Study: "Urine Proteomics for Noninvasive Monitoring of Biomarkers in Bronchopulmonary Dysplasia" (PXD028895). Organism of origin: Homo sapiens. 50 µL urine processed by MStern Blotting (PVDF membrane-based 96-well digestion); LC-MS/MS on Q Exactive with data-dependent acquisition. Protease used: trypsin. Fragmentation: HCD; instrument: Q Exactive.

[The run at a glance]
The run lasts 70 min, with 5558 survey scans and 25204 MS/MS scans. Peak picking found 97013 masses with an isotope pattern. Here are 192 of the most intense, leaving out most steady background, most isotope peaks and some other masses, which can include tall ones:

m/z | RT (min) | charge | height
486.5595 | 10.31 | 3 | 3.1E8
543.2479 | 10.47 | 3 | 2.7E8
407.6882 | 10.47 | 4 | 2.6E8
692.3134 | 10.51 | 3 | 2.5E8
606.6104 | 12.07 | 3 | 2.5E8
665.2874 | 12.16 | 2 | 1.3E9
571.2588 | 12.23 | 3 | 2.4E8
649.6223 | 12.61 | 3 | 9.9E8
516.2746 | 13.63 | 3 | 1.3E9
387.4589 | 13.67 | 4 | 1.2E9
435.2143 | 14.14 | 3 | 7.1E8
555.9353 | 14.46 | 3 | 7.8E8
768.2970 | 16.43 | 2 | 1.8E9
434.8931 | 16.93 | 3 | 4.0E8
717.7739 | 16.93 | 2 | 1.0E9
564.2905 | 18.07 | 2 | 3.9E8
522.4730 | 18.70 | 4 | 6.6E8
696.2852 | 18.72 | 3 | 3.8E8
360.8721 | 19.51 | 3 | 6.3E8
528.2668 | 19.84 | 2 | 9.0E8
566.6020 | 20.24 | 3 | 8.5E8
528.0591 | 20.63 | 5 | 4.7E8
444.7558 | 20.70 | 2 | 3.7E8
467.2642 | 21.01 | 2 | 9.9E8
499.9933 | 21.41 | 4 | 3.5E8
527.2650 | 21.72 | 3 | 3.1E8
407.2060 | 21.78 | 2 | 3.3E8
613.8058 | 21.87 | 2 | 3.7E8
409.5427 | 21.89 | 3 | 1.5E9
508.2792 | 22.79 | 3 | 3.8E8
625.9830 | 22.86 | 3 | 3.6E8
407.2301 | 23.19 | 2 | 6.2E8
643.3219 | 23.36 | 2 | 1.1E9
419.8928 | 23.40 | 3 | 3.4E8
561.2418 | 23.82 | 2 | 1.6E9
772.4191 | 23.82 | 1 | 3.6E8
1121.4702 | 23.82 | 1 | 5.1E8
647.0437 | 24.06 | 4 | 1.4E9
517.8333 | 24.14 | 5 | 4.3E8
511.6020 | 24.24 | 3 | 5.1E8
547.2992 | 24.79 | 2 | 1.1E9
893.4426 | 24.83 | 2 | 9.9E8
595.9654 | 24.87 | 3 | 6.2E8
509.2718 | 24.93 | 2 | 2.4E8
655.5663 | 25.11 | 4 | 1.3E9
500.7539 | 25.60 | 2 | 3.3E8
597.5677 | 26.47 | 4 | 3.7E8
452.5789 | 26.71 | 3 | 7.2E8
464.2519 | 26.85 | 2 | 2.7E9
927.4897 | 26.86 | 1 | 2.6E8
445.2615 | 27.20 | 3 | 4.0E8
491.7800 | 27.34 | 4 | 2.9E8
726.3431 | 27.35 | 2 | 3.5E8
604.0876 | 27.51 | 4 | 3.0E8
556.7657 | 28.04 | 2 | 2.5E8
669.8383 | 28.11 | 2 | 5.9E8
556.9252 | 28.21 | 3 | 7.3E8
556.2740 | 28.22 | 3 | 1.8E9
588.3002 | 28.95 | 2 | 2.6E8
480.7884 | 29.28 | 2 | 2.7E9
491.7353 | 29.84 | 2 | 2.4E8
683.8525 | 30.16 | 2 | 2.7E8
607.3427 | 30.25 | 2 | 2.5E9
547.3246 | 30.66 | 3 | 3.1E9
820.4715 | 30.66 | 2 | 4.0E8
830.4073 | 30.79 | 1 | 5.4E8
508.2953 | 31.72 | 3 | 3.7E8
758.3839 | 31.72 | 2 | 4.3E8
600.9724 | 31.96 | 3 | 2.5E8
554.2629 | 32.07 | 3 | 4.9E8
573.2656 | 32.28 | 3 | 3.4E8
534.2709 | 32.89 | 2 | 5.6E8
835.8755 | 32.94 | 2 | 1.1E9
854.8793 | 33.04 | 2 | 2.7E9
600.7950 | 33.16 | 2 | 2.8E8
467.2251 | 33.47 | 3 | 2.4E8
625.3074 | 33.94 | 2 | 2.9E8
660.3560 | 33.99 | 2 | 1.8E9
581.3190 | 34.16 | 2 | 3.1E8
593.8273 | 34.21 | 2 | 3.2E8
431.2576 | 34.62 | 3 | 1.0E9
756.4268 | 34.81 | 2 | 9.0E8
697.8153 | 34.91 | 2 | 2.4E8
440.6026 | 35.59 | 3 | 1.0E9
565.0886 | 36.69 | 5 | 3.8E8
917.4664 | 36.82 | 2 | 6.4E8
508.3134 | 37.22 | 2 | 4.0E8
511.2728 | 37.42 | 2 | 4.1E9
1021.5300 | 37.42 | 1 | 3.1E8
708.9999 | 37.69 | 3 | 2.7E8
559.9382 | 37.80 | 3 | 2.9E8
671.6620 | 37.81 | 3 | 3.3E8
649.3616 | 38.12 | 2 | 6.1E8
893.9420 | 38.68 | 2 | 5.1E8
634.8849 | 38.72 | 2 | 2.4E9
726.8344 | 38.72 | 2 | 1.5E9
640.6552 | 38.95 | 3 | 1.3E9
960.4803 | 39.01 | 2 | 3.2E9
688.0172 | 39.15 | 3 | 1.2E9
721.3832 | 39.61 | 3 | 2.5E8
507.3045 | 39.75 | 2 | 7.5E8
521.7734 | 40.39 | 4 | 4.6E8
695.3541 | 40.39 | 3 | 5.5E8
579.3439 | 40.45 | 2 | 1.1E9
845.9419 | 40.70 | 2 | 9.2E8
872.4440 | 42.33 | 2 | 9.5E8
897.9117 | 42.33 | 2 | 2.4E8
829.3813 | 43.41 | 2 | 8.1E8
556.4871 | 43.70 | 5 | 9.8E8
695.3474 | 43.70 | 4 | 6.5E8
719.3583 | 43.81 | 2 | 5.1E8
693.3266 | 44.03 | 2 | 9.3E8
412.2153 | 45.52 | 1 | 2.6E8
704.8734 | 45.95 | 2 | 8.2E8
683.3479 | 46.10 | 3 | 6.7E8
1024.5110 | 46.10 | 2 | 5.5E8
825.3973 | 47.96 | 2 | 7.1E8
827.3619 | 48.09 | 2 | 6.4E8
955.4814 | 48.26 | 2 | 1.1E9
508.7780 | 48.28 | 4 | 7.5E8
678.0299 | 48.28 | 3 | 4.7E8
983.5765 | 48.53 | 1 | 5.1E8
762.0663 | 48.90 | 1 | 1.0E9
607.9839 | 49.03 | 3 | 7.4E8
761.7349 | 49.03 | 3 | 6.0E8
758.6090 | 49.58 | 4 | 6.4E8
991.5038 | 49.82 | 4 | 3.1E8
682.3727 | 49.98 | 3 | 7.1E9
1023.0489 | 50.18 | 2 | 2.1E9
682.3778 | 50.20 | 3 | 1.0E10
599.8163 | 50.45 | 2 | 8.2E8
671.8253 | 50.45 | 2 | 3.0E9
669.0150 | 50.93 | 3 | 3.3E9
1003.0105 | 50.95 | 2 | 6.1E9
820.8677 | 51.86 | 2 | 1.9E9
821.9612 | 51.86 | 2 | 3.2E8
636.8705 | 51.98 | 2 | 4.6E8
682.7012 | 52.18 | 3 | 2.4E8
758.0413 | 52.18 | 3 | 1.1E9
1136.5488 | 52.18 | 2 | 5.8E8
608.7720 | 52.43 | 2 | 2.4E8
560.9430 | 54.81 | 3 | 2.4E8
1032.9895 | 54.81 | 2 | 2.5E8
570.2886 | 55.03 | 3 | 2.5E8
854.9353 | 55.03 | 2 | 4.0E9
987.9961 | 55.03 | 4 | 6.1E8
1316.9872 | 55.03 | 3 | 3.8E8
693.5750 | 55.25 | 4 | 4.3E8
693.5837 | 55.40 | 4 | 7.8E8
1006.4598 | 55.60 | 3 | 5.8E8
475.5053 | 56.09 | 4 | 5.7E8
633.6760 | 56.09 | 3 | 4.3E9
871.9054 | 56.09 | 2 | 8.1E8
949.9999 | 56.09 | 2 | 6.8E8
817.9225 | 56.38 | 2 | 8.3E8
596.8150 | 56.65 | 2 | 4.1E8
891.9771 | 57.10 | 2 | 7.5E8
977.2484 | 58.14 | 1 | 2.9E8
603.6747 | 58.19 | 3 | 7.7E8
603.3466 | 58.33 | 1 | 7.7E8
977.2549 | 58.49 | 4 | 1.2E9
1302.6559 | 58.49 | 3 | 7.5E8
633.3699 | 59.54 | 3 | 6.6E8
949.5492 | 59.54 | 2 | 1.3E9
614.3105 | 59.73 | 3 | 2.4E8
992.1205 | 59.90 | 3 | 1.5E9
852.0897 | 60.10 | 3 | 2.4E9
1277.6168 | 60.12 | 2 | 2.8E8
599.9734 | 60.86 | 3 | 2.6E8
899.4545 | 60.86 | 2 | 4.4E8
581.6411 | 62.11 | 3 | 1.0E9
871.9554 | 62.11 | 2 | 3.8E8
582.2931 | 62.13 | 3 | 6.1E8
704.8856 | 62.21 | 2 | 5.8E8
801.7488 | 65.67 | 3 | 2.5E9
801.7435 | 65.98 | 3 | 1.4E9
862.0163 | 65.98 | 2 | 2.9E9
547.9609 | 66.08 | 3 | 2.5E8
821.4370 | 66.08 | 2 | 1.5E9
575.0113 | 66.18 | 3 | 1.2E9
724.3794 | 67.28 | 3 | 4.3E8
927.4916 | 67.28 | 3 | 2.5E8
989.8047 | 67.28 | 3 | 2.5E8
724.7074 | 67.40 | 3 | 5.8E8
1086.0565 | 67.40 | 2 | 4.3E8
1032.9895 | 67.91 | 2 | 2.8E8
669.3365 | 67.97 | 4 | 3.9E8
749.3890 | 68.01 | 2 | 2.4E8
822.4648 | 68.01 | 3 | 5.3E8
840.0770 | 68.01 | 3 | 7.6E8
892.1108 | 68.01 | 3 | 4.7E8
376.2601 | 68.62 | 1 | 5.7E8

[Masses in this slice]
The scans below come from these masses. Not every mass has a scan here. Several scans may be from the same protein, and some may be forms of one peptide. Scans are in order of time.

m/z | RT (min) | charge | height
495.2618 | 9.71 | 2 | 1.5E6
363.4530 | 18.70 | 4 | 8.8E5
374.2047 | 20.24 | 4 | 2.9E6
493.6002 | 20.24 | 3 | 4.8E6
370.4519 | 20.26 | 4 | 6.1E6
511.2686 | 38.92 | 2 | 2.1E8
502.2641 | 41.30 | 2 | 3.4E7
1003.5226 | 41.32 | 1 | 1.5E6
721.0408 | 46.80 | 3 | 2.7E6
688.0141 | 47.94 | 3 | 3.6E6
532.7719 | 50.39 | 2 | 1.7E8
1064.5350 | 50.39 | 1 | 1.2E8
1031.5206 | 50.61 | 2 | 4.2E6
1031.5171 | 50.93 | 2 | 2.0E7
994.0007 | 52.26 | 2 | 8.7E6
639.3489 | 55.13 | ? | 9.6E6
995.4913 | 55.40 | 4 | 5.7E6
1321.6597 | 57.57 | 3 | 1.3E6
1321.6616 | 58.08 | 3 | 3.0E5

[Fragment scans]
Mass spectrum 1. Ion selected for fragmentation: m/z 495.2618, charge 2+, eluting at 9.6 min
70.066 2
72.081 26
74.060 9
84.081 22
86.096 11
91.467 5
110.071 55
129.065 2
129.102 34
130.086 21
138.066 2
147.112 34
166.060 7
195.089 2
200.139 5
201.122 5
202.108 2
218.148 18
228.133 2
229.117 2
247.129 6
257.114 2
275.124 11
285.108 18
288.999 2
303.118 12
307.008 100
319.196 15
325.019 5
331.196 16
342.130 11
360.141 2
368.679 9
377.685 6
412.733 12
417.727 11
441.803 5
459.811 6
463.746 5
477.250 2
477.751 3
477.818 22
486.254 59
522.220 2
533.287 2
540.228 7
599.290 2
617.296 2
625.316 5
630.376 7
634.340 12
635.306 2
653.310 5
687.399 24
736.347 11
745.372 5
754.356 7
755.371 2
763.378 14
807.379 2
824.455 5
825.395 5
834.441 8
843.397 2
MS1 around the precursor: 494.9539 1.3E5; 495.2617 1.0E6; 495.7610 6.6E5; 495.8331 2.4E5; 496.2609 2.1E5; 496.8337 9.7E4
Call: (fo)-HHGPTITAK
Estimated probability: 90%
From: Protein AMBP (AMBP, P02760)
Fragment assignments: {"147.112": "y1+ +K", "218.148": "y2+ +A", "319.196": "y3+ +T", "630.376": "y6+ +PTI", "687.399": "y7+ +G", "824.455": "y8+ +H", "412.733": "y8++", "166.060": "b1+ +(fo)-H", "303.118": "b2+ +H", "360.141": "b3+ +G", "129.102": "y1-H2O+", "130.086": "y1-NH3+", "200.139": "y2-H2O+", "201.122": "y2-NH3+", "285.108": "b2-H2O+", "342.130": "b3-H2O+", "540.228": "b5-H2O+", "653.310": "b6-H2O+", "754.356": "b7-H2O+", "377.685": "b7-H2O++", "825.395": "b8-H2O+", "138.066": "a1+", "275.124": "a2+", "486.254": "prec-H2O++", "195.089": "internal HG", "70.066": "Imm-P", "74.060": "Imm-T", "84.081": "Imm-K-NH3", "86.096": "Imm-L/I", "110.071": "Imm-H"}

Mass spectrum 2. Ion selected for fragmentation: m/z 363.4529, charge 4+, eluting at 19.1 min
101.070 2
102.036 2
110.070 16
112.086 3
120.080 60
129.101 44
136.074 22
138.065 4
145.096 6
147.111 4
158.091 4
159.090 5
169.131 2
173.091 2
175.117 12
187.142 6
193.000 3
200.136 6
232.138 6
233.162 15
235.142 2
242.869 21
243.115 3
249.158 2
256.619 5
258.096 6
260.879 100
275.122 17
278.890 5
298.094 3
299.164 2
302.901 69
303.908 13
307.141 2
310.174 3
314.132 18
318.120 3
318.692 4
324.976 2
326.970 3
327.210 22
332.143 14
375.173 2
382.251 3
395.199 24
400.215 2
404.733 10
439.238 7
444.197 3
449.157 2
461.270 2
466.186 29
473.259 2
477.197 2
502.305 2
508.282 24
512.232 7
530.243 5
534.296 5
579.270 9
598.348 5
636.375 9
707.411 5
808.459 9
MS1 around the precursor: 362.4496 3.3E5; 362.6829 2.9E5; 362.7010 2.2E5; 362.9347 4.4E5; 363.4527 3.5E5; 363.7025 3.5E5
Call: HHGPTITAKLYGR
Estimated probability: 99%
From: Protein AMBP (AMBP, P02760)
Fragment assignments: {"175.117": "y1+ +R", "232.138": "y2+ +G", "395.199": "y3+ +Y", "508.282": "y4+ +L", "636.375": "y5+ +K", "318.692": "y5++", "707.411": "y6+ +A", "808.459": "y7+ +T", "404.733": "y7++", "461.270": "y8++ +I", "275.122": "b2+ +HH", "138.065": "b2++", "332.143": "b3+ +G", "530.243": "b5+ +PT", "158.091": "y1-NH3+", "314.132": "b3-H2O+", "512.232": "b5-H2O+", "256.619": "b5-H2O++", "110.070": "Imm-H", "112.086": "Imm-R-NH3", "136.074": "Imm-Y"}

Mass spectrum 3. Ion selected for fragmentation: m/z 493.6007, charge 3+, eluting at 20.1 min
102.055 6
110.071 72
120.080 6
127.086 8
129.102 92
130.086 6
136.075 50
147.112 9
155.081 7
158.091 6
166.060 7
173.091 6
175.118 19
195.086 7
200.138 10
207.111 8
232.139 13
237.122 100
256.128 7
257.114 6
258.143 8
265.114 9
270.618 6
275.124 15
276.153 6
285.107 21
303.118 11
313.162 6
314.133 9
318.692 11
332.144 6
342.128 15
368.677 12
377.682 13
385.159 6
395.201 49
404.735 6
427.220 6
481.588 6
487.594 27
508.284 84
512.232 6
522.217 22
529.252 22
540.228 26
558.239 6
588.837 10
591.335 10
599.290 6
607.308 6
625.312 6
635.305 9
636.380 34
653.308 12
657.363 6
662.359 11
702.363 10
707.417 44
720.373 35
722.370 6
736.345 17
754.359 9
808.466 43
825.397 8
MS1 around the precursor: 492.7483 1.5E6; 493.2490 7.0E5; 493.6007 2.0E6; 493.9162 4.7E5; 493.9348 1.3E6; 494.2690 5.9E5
Compared with scan 2, the neutral mass is about 28.00 Da heavier. The peaks in common include that scan's y2+, y3+, y4+, y5+, y5++, y6+, y7+ and y7++. Moved by the same mass: scan 2's b2+ to 303.118, b5+ to 558.239.
Call: (fo)-HHGPTITAKLYGR
Estimated probability: 80%
Could also be: HHGPT(fo)ITAKLYGR, probability 5%; something unlisted, probability 15%
These differ only in where the modification sits.
From: Protein AMBP (AMBP, P02760)
Fragment assignments for the leading candidate: {"175.118": "y1+ +R", "232.139": "y2+ +G", "395.201": "y3+ +Y", "508.284": "y4+ +L", "636.380": "y5+ +K", "318.692": "y5++", "707.417": "y6+ +A", "808.466": "y7+ +T", "404.735": "y7++", "588.837": "y11++", "657.363": "y12++ +H", "166.060": "b1+ +(fo)-H", "303.118": "b2+ +H", "558.239": "b5+ +GPT", "158.091": "y1-NH3+", "285.107": "b2-H2O+", "342.128": "b3-H2O+", "540.228": "b5-H2O+", "270.618": "b5-H2O++", "653.308": "b6-H2O+", "754.359": "b7-H2O+", "377.682": "b7-H2O++", "825.397": "b8-H2O+", "275.124": "a2+", "332.144": "a3+", "487.594": "prec-H2O+++", "127.086": "internal GP-CO", "155.081": "internal GP", "173.091": "internal TA", "195.086": "internal HG", "200.138": "internal AK", "256.128": "internal GPT", "110.071": "Imm-H", "136.075": "Imm-Y"}

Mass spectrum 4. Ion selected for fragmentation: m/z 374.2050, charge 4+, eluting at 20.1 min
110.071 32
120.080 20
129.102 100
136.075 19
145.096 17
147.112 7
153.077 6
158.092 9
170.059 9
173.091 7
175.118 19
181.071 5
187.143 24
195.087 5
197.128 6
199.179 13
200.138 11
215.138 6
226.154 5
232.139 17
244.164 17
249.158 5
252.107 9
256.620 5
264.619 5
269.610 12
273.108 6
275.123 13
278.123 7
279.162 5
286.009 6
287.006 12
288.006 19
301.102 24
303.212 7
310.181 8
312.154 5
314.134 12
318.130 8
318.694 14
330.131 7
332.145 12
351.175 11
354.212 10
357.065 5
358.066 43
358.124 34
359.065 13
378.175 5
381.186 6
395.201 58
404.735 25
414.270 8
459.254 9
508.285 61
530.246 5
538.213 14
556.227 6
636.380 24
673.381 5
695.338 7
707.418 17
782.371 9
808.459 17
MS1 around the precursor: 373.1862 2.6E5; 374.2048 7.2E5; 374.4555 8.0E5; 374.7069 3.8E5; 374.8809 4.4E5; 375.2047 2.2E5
Call: (carb)-HHGPTITAKLYGR
Estimated probability: 45%
Could also be: something unlisted, probability 55%
From: Protein AMBP (AMBP, P02760), if the peptide is right
Fragment assignments: {"175.118": "y1+ +R", "232.139": "y2+ +G", "395.201": "y3+ +Y", "508.285": "y4+ +L", "636.380": "y5+ +K", "318.694": "y5++", "707.418": "y6+ +A", "354.212": "y6++", "808.459": "y7+ +T", "404.735": "y7++", "181.071": "b1+ +(carb)-H", "318.130": "b2+ +H", "158.092": "y1-NH3+", "378.175": "y3-NH3+", "310.181": "y5-NH3++", "278.123": "b5-H2O++", "153.077": "a1+", "414.270": "internal ITAK", "110.071": "Imm-H", "136.075": "Imm-Y"}

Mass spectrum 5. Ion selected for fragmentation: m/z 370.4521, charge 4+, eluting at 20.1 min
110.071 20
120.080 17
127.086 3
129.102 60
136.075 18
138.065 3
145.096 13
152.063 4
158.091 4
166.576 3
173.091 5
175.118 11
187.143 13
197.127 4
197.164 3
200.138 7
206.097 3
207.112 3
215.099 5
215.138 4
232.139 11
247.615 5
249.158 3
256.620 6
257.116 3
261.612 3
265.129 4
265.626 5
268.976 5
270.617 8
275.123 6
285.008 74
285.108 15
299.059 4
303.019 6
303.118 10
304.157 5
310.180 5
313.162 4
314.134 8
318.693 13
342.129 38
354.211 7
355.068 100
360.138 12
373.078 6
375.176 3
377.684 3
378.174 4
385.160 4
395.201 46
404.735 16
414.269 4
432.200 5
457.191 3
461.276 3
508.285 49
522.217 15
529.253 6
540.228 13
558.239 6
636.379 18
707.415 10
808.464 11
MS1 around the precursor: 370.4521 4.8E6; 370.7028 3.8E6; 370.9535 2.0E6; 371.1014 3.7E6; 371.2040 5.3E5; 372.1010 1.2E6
Against scan 2, this peptide measures about 28.00 Da heavier. Recurring here: that scan's y3+, y4+, y5+, y5++, y6+, y7+, y7++ and y8++. Shifted by that mass, divided by the ion's charge: that scan's b2+ to 303.118, b2++ to 152.063, b3+ to 360.138, b5+ to 558.239.
Call: (fo)-HHGPTITAKLYGR
Estimated probability: 80%
Could also be: something unlisted, probability 20%
From: Protein AMBP (AMBP, P02760), if the peptide is right
Fragment assignments: {"175.118": "y1+ +R", "232.139": "y2+ +G", "395.201": "y3+ +Y", "508.285": "y4+ +L", "636.379": "y5+ +K", "318.693": "y5++", "707.415": "y6+ +A", "354.211": "y6++", "808.464": "y7+ +T", "404.735": "y7++", "461.276": "y8++ +I", "303.118": "b2+ +(fo)-HH", "152.063": "b2++", "360.138": "b3+ +G", "457.191": "b4+ +P", "558.239": "b5+ +T", "158.091": "y1-NH3+", "378.174": "y3-NH3+", "310.180": "y5-NH3++", "285.108": "b2-H2O+", "342.129": "b3-H2O+", "540.228": "b5-H2O+", "270.617": "b5-H2O++", "377.684": "b7-H2O++", "138.065": "a1+", "275.123": "a2+", "145.096": "internal TA-CO", "173.091": "internal TA", "187.143": "internal TI-CO", "197.127": "internal TI-H2O", "200.138": "internal AK", "215.138": "internal TI", "414.269": "internal ITAK", "110.071": "Imm-H", "136.075": "Imm-Y"}

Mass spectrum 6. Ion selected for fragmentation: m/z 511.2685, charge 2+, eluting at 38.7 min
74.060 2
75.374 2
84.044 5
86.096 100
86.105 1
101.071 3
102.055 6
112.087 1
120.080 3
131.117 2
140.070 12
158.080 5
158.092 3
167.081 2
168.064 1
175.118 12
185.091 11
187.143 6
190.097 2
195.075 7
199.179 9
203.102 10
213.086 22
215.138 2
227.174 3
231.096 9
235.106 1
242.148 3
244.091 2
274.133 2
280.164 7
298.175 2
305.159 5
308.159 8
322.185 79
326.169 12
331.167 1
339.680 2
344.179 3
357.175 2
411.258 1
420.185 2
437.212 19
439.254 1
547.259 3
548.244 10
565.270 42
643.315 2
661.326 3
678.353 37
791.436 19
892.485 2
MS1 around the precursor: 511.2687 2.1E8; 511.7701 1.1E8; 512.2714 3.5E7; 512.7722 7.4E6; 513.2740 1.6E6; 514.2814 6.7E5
Call: ETLLQDFR
Estimated probability: 99%
From: Protein AMBP (AMBP, P02760)
Fragment assignments: {"175.118": "y1+ +R", "322.185": "y2+ +F", "437.212": "y3+ +D", "565.270": "y4+ +Q", "678.353": "y5+ +L", "339.680": "y5++", "791.436": "y6+ +L", "892.485": "y7+ +T", "231.096": "b2+ +ET", "344.179": "b3+ +L", "158.092": "y1-NH3+", "305.159": "y2-NH3+", "420.185": "y3-NH3+", "547.259": "y4-H2O+", "548.244": "y4-NH3+", "274.133": "y4-H2O++", "661.326": "y5-NH3+", "331.167": "y5-NH3++", "213.086": "b2-H2O+", "326.169": "b3-H2O+", "439.254": "b4-H2O+", "102.055": "a1+", "203.102": "a2+", "187.143": "internal TL-CO", "199.179": "internal LL-CO", "215.138": "internal TL", "227.174": "internal LL", "242.148": "internal LQ", "244.091": "internal QD", "357.175": "internal LQD", "74.060": "Imm-T", "84.044": "Imm-E-H2O", "86.096": "Imm-L/I", "101.071": "Imm-Q", "112.087": "Imm-R-NH3", "120.080": "Imm-F"}

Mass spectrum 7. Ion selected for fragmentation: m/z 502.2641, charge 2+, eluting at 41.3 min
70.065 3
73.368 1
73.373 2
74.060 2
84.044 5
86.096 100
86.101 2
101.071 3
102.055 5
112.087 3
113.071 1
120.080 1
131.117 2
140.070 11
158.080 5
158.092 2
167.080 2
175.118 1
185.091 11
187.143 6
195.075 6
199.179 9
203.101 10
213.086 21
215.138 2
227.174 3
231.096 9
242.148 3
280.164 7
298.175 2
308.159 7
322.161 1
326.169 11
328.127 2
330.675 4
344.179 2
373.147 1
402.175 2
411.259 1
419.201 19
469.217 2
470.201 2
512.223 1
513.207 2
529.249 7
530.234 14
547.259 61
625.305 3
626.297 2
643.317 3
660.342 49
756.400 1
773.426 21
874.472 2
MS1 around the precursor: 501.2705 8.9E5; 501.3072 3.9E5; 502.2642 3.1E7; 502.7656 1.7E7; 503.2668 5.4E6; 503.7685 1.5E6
Compared with scan 6, the neutral mass is about 18.01 Da lighter. The peaks in common include that scan's b2+, b3+ and y1+. Moved by the same mass, divided by the ion's charge: that scan's y3+ to 419.201, y4+ to 547.259, y5+ to 660.342, y5++ to 330.675, y6+ to 773.426.
Call: ETLLQD(-h2o)FR
Estimated probability: 90%
From: Protein AMBP (AMBP, P02760)
Fragment assignments: {"175.118": "y1+ +R", "419.201": "y3+ +D(-h2o)F", "547.259": "y4+ +Q", "660.342": "y5+ +L", "330.675": "y5++", "773.426": "y6+ +L", "874.472": "y7+ +T", "231.096": "b2+ +ET", "344.179": "b3+ +L", "158.092": "y1-NH3+", "402.175": "y3-NH3+", "529.249": "y4-H2O+", "530.234": "y4-NH3+", "643.317": "y5-NH3+", "322.161": "y5-NH3++", "756.400": "y6-NH3+", "213.086": "b2-H2O+", "326.169": "b3-H2O+", "102.055": "a1+", "203.101": "a2+", "187.143": "internal TL-CO", "199.179": "internal LL-CO", "215.138": "internal TL", "227.174": "internal LL", "242.148": "internal LQ", "373.147": "internal QD(-h2o)F", "74.060": "Imm-T", "84.044": "Imm-E-H2O", "86.096": "Imm-L/I", "101.071": "Imm-Q", "112.087": "Imm-R-NH3", "120.080": "Imm-F"}

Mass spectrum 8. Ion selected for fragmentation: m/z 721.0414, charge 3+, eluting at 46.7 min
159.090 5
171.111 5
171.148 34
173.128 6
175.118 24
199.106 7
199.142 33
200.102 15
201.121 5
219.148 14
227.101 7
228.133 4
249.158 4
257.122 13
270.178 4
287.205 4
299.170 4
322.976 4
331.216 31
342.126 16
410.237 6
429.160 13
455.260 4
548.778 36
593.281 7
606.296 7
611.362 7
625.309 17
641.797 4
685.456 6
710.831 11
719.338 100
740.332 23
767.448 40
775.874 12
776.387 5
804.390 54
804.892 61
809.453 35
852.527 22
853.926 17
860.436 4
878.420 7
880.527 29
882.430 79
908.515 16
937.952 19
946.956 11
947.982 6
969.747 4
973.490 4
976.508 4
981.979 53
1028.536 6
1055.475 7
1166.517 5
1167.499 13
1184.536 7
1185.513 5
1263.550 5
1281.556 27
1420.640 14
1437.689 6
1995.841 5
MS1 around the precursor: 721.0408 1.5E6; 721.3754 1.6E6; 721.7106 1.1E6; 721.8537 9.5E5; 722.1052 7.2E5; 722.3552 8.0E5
Call: no confident match

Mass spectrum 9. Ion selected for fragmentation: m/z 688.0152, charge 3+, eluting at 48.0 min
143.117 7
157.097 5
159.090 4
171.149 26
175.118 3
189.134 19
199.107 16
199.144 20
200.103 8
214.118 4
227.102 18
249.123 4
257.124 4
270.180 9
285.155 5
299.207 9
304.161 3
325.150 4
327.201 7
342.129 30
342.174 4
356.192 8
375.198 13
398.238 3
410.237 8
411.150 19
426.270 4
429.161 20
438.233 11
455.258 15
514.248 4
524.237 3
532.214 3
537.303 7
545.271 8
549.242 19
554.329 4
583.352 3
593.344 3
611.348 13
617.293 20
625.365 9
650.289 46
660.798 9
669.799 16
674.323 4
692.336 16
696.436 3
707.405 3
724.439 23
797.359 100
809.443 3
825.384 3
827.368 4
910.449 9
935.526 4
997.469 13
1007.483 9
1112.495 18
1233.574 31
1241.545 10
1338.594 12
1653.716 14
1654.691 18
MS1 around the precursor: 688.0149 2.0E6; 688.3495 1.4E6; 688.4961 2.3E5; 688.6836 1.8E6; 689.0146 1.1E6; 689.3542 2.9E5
Call: VVAQGVGIPEDSIFTMAD(cam)R
Estimated probability: 70%
Could also be: VVAQGVGIPEDSIFTM(cam)ADR, probability 5%; something unlisted, probability 25%
These differ only in where the modification sits.
From: Protein AMBP (AMBP, P02760), if the peptide is right
Fragment assignments for the leading candidate: {"175.118": "y1+ +R", "549.242": "y4+ +MAD(cam)", "650.289": "y5+ +T", "797.359": "y6+ +F", "910.449": "y7+ +I", "997.469": "y8+ +S", "1112.495": "y9+ +D", "1241.545": "y10+ +E", "1338.594": "y11+ +P", "669.799": "y11++", "199.144": "b2+ +VV", "270.180": "b3+ +A", "398.238": "b4+ +Q", "455.258": "b5+ +G", "554.329": "b6+ +V", "611.348": "b7+ +G", "724.439": "b8+ +I", "532.214": "y4-NH3+", "660.798": "y11-H2O++", "438.233": "b5-NH3+", "537.303": "b6-NH3+", "593.344": "b7-H2O+", "707.405": "b8-NH3+", "171.149": "a2+", "583.352": "a7+", "696.436": "a8+", "157.097": "internal GV", "199.107": "internal PE-CO", "200.103": "internal AQ", "214.118": "internal GVG", "227.102": "internal PE", "249.123": "internal FT", "257.124": "internal AQG", "285.155": "internal QGV", "327.201": "internal GVGI", "342.129": "internal PED", "342.174": "internal QGVG", "356.192": "internal VAQG", "429.161": "internal PEDS"}

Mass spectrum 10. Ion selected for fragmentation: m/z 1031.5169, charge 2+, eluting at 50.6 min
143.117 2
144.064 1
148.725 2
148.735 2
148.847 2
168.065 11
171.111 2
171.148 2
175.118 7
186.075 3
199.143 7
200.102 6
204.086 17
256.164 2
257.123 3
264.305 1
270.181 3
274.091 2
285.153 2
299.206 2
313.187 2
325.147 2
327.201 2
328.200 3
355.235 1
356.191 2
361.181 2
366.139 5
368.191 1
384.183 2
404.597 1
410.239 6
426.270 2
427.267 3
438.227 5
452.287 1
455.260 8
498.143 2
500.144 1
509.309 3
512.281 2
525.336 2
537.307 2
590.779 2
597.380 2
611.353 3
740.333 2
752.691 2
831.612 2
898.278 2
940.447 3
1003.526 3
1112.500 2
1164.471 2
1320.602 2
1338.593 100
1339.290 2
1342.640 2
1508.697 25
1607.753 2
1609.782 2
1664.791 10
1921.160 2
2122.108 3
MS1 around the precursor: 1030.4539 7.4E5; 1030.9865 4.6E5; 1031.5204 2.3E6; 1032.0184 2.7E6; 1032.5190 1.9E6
Call: VVAQGVGIPED(cam)SIFTMADR
Estimated probability: 70%
Could also be: something unlisted, probability 30%
From: Protein AMBP (AMBP, P02760), if the peptide is right
Fragment assignments: {"175.118": "y1+ +R", "361.181": "y3+ +AD", "740.333": "y6+ +FTM", "940.447": "y8+ +SI", "1112.500": "y9+ +D(cam)", "1338.593": "y11+ +PE", "1508.697": "y13+ +GI", "1607.753": "y14+ +V", "1664.791": "y15+ +G", "199.143": "b2+ +VV", "270.181": "b3+ +A", "455.260": "b5+ +QG", "611.353": "b7+ +VG", "1320.602": "y11-H2O+", "438.227": "b5-NH3+", "537.307": "b6-NH3+", "171.148": "a2+", "427.267": "a5+", "143.117": "internal VA-CO", "171.111": "internal VA", "200.102": "internal AQ", "257.123": "internal AQG", "285.153": "internal QGV", "327.201": "internal GVGI", "356.191": "internal VAQG"}

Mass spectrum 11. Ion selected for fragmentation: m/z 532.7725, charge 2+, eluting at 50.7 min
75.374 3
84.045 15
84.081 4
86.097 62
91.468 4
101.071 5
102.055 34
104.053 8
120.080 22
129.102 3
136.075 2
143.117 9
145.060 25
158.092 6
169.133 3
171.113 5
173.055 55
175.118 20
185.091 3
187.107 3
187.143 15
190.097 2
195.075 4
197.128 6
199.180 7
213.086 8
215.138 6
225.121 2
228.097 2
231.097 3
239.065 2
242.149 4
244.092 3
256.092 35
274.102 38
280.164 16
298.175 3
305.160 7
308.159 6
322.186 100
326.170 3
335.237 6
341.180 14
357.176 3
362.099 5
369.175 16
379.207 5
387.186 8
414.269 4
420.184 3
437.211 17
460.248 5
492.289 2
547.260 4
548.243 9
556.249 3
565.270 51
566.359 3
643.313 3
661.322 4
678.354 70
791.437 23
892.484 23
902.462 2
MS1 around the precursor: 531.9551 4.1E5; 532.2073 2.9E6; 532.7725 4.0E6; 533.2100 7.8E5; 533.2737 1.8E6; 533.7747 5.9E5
Against scan 6, this peptide measures about 43.01 Da heavier. Shared peaks include scan 6's y1+, y2+, y3+, y4+, y5+, y6+ and y7+. Moved by the same mass: scan 6's b2+ to 274.102, b3+ to 387.186.
Call: (carb)-ETLLQDFR
Estimated probability: 90%
From: Protein AMBP (AMBP, P02760)
Fragment assignments: {"175.118": "y1+ +R", "322.186": "y2+ +F", "437.211": "y3+ +D", "565.270": "y4+ +Q", "678.354": "y5+ +L", "791.437": "y6+ +L", "892.484": "y7+ +T", "173.055": "b1+ +(carb)-E", "274.102": "b2+ +T", "387.186": "b3+ +L", "158.092": "y1-NH3+", "305.160": "y2-NH3+", "420.184": "y3-NH3+", "547.260": "y4-H2O+", "548.243": "y4-NH3+", "661.322": "y5-NH3+", "256.092": "b2-H2O+", "369.175": "b3-H2O+", "145.060": "a1+", "187.143": "internal TL-CO", "197.128": "internal TL-H2O", "215.138": "internal TL", "242.149": "internal LQ", "244.092": "internal QD", "357.176": "internal LQD", "84.045": "Imm-E-H2O", "86.097": "Imm-L/I", "101.071": "Imm-Q", "102.055": "Imm-E", "120.080": "Imm-F"}

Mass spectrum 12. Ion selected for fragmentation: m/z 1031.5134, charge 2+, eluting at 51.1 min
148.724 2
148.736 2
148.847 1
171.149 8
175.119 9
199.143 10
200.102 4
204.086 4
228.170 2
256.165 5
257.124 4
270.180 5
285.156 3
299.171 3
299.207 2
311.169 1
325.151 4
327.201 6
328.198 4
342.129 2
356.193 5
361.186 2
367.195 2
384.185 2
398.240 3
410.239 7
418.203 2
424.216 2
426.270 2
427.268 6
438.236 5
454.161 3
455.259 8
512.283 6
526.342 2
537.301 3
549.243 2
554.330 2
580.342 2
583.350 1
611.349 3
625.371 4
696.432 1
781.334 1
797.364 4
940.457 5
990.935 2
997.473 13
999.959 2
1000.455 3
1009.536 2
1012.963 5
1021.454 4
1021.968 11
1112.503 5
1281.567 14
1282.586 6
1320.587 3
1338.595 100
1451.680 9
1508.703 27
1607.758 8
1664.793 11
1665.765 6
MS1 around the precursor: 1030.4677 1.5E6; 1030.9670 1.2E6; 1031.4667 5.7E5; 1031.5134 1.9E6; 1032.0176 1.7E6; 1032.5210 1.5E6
Call: VVAQGVGIPEDSIFTMAD(cam)R
Estimated probability: 65%
Could also be: VVAQGVGIPEDSIFTM(cam)ADR, probability 5%; something unlisted, probability 30%
These differ only in where the modification sits.
From: Protein AMBP (AMBP, P02760), if the peptide is right
Fragment assignments for the leading candidate: {"175.119": "y1+ +R", "418.203": "y3+ +AD(cam)", "549.243": "y4+ +M", "797.364": "y6+ +FT", "997.473": "y8+ +SI", "1112.503": "y9+ +D", "1338.595": "y11+ +PE", "1451.680": "y12+ +I", "1508.703": "y13+ +G", "1607.758": "y14+ +V", "1664.793": "y15+ +G", "199.143": "b2+ +VV", "270.180": "b3+ +A", "398.240": "b4+ +Q", "455.259": "b5+ +G", "554.330": "b6+ +V", "611.349": "b7+ +G", "1320.587": "y11-H2O+", "438.236": "b5-NH3+", "537.301": "b6-NH3+", "171.149": "a2+", "427.268": "a5+", "200.102": "internal AQ", "257.124": "internal AQG", "285.156": "internal QGV", "299.171": "internal VAQ", "327.201": "internal GVGI", "342.129": "internal PED", "356.193": "internal VAQG"}

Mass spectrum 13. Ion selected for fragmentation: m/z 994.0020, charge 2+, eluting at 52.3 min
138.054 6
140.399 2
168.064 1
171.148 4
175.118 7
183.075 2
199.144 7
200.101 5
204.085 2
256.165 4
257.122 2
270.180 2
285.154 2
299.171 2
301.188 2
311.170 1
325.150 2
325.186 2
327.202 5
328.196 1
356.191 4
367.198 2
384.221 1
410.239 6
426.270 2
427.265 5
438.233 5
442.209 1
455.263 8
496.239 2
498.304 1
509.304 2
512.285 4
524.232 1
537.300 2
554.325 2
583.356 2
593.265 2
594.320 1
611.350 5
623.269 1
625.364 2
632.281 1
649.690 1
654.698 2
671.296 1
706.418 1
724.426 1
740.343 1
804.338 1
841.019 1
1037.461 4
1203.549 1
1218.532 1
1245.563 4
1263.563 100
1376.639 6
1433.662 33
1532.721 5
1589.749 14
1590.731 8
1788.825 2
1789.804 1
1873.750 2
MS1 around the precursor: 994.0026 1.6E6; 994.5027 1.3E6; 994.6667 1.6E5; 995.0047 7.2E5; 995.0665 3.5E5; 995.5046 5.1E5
Call: VVAQGVGIPED(-h2o)SIFTMADR
Estimated probability: 80%
Could also be: VVAQGVGIPEDS(-h2o)IFTMADR, probability 5%; something unlisted, probability 15%
These differ only in where the modification sits.
From: Protein AMBP (AMBP, P02760)
Fragment assignments for the leading candidate: {"175.118": "y1+ +R", "593.265": "y5+", "740.343": "y6+ +F", "1037.461": "y9+ +D(-h2o)SI", "1263.563": "y11+ +PE", "632.281": "y11++", "1376.639": "y12+ +I", "1433.662": "y13+ +G", "1532.721": "y14+ +V", "1589.749": "y15+ +G", "1788.825": "y17+ +AQ", "199.144": "b2+ +VV", "270.180": "b3+ +A", "455.263": "b5+ +QG", "554.325": "b6+ +V", "611.350": "b7+ +G", "724.426": "b8+ +I", "1245.563": "y11-H2O+", "623.269": "y11-H2O++", "438.233": "b5-NH3+", "537.300": "b6-NH3+", "594.320": "b7-NH3+", "706.418": "b8-H2O+", "171.148": "a2+", "427.265": "a5+", "200.101": "internal AQ", "257.122": "internal AQG", "285.154": "internal QGV", "299.171": "internal VAQ", "327.202": "internal GVGI", "356.191": "internal VAQG", "524.232": "internal PED(-h2o)SI", "671.296": "internal PED(-h2o)SIF"}

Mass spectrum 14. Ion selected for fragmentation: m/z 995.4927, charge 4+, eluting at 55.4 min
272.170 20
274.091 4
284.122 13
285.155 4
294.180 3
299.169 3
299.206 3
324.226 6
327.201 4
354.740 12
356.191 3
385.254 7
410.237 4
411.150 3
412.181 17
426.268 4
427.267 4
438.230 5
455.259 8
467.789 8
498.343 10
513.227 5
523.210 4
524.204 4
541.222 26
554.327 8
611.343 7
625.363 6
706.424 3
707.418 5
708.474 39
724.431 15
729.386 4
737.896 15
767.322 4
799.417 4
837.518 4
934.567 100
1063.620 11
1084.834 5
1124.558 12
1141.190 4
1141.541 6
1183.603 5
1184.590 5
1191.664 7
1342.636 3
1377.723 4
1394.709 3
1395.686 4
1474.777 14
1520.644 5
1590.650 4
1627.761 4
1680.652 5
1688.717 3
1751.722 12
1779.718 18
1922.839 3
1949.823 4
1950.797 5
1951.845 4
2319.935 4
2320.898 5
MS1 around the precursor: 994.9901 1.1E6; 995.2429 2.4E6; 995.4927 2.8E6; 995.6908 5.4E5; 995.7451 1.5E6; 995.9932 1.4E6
Call: VVAQGVGIPEDSIFTM(ox)ADRGE(cam)C(cam)VPGEQEPEPILIPR
Estimated probability: 15%
Could also be: VVAQGVGIPEDSIFTM(ox)AD(cam)RGEC(cam)VPGEQEPEPILIPR, probability 15%; something unlisted, probability 70%
These differ only in where the modification sits.
From: Protein AMBP (AMBP, P02760), if the peptide is right
Fragment assignments for the leading candidate: {"272.170": "y2+ +PR", "385.254": "y3+ +I", "498.343": "y4+ +L", "708.474": "y6+ +PI", "354.740": "y6++", "837.518": "y7+ +E", "934.567": "y8+ +P", "467.789": "y8++", "1063.620": "y9+ +E", "1191.664": "y10+ +Q", "1377.723": "y12+ +GE", "1474.777": "y13+ +P", "737.896": "y13++", "1124.558": "y19++", "455.259": "b5+", "554.327": "b6+ +V", "611.343": "b7+ +G", "724.431": "b8+ +I", "729.386": "y13-NH3++", "438.230": "b5-NH3+", "706.424": "b8-H2O+", "1394.709": "b14-H2O+", "427.267": "a5+", "284.122": "internal PGE", "285.155": "internal QGV", "299.169": "internal VAQ", "324.226": "internal PIL", "327.201": "internal GVGI", "356.191": "internal VAQG", "412.181": "internal PGEQ", "541.222": "internal PGEQE"}

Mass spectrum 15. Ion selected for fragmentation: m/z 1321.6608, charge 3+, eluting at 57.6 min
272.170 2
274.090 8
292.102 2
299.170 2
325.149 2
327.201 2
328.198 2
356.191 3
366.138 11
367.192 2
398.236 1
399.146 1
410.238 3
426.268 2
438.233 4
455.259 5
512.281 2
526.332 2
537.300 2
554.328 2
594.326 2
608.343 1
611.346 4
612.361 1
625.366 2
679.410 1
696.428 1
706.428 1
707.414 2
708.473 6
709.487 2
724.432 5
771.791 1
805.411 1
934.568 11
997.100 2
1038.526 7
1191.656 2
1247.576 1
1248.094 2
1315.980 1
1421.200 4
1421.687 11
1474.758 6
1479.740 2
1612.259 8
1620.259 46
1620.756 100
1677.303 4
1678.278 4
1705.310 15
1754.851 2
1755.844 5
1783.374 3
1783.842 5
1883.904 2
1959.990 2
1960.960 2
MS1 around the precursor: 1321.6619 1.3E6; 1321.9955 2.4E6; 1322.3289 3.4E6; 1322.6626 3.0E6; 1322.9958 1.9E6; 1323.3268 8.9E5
Call: VVAQGVGIPE(cam)DSIFTMADRGEC(cam)VPGEQEPEPILIPR
Estimated probability: 20%
Could also be: VVAQGVGIPED(cam)SIFTMADRGEC(cam)VPGEQEPEPILIPR, probability 20%; something unlisted, probability 60%
These differ only in where the modification sits.
From: Protein AMBP (AMBP, P02760), if the peptide is right
Fragment assignments for the leading candidate: {"272.170": "y2+ +PR", "708.473": "y6+", "934.568": "y8+ +PE", "1191.656": "y10+ +QE", "1038.526": "y18++", "1421.200": "y25++", "1620.259": "y28++ +PE(cam)D", "1705.310": "y30++ +GI", "1754.851": "y31++ +V", "1783.374": "y32++ +G", "398.236": "b4+", "455.259": "b5+ +G", "554.328": "b6+ +V", "611.346": "b7+ +G", "724.432": "b8+ +I", "438.233": "b5-NH3+", "537.300": "b6-NH3+", "594.326": "b7-NH3+", "706.428": "b8-H2O+", "707.414": "b8-NH3+", "1755.844": "b17-NH3+", "526.332": "a6+", "1315.980": "prec-NH3+++", "299.170": "internal VAQ", "327.201": "internal GVGI", "356.191": "internal VAQG", "399.146": "internal PE(cam)D", "1620.756": "y28++ 13C"}

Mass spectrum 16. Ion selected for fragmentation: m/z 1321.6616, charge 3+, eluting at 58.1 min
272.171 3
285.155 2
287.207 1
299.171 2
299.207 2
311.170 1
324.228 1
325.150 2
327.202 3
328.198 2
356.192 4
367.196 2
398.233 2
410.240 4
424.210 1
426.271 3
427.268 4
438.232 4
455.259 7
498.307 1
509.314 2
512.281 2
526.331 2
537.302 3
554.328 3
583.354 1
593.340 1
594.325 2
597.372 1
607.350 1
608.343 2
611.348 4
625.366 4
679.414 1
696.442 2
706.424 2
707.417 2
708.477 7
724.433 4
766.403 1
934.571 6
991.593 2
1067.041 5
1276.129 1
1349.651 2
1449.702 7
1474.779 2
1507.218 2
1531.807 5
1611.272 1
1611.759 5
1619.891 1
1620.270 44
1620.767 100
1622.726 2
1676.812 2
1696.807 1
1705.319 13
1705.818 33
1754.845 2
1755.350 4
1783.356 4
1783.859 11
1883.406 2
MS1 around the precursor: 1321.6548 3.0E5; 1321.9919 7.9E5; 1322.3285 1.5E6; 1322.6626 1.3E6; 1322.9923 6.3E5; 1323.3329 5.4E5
Call: VVAQGVGIPEDSIFTMADRGEC(cam)VPGEQE(cam)PEPILIPR
Estimated probability: 15%
Could also be: VVAQGVGIPEDSIFTMADRGEC(cam)VPGE(cam)QEPEPILIPR, probability 15%; VVAQGVGIPEDSIFTMADRGEC(cam)VPGEQEPE(cam)PILIPR, probability 5%; something unlisted, probability 65%
These differ only in where the modification sits.
From: Protein AMBP (AMBP, P02760), if the peptide is right
Fragment assignments for the leading candidate: {"272.171": "y2+ +PR", "708.477": "y6+", "934.571": "y8+ +PE", "1531.807": "y13+", "766.403": "y13++", "1067.041": "y18++", "1276.129": "y22++", "1349.651": "y23++ +F", "1449.702": "y25++ +SI", "1507.218": "y26++ +D", "1620.270": "y28++ +PE", "1676.812": "y29++ +I", "1705.319": "y30++ +G", "1754.845": "y31++ +V", "1783.356": "y32++ +G", "398.233": "b4+", "455.259": "b5+ +G", "554.328": "b6+ +V", "611.348": "b7+ +G", "724.433": "b8+ +I", "1611.272": "y28-H2O++", "1611.759": "y28-NH3++", "1696.807": "y30-NH3++", "438.232": "b5-NH3+", "537.302": "b6-NH3+", "593.340": "b7-H2O+", "594.325": "b7-NH3+", "706.424": "b8-H2O+", "707.417": "b8-NH3+", "427.268": "a5+", "526.331": "a6+", "583.354": "a7+", "696.442": "a8+", "285.155": "internal QGV", "299.171": "internal VAQ", "324.228": "internal PIL", "327.202": "internal GVGI", "356.192": "internal VAQG", "1620.767": "y28++ 13C", "1705.818": "y30++ 13C", "1755.350": "y31++ 13C", "1783.859": "y32++ 13C"}

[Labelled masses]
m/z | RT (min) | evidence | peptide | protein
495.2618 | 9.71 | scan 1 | (fo)-HHGPTITAK | AMBP
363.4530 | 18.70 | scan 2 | HHGPTITAKLYGR | AMBP
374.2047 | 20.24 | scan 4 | (carb)-HHGPTITAKLYGR (only a guess) | AMBP, if the peptide is right
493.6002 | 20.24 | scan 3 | (fo)-HHGPTITAKLYGR (site uncertain) | AMBP
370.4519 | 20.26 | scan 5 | (fo)-HHGPTITAKLYGR (uncertain) | AMBP, if the peptide is right
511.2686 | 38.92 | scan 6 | ETLLQDFR | AMBP
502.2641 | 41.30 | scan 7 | ETLLQD(-h2o)FR | AMBP
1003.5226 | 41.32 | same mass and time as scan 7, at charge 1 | ETLLQD(-h2o)FR | AMBP
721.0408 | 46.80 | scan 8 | unknown | -
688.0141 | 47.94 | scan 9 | VVAQGVGIPEDSIFTMAD(cam)R (uncertain) | AMBP, if the peptide is right
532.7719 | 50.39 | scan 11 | (carb)-ETLLQDFR | AMBP
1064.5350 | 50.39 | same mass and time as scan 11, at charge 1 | (carb)-ETLLQDFR | AMBP
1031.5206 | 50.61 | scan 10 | VVAQGVGIPED(cam)SIFTMADR (uncertain) | AMBP, if the peptide is right
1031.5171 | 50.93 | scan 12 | VVAQGVGIPEDSIFTMAD(cam)R (uncertain) | AMBP, if the peptide is right
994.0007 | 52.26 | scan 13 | VVAQGVGIPED(-h2o)SIFTMADR (site uncertain) | AMBP
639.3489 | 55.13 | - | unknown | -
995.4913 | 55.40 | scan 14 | VVAQGVGIPEDSIFTM(ox)ADRGE(cam)C(cam)VPGEQEPEPILIPR (only a guess) | AMBP, if the peptide is right
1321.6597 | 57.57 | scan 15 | VVAQGVGIPE(cam)DSIFTMADRGEC(cam)VPGEQEPEPILIPR (only a guess) | AMBP, if the peptide is right
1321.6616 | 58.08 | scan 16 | VVAQGVGIPEDSIFTMADRGEC(cam)VPGEQE(cam)PEPILIPR (only a guess) | AMBP, if the peptide is right

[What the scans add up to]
- Scans 1, 2, 3, 6, 7, 11 and 13: 4 peptides of Protein AMBP (AMBP, P02760). These scans cover residues 141-153 and 159-185 of its 352 residues. Scans 4, 5, 9, 10, 12, 14, 15 and 16 may belong here too.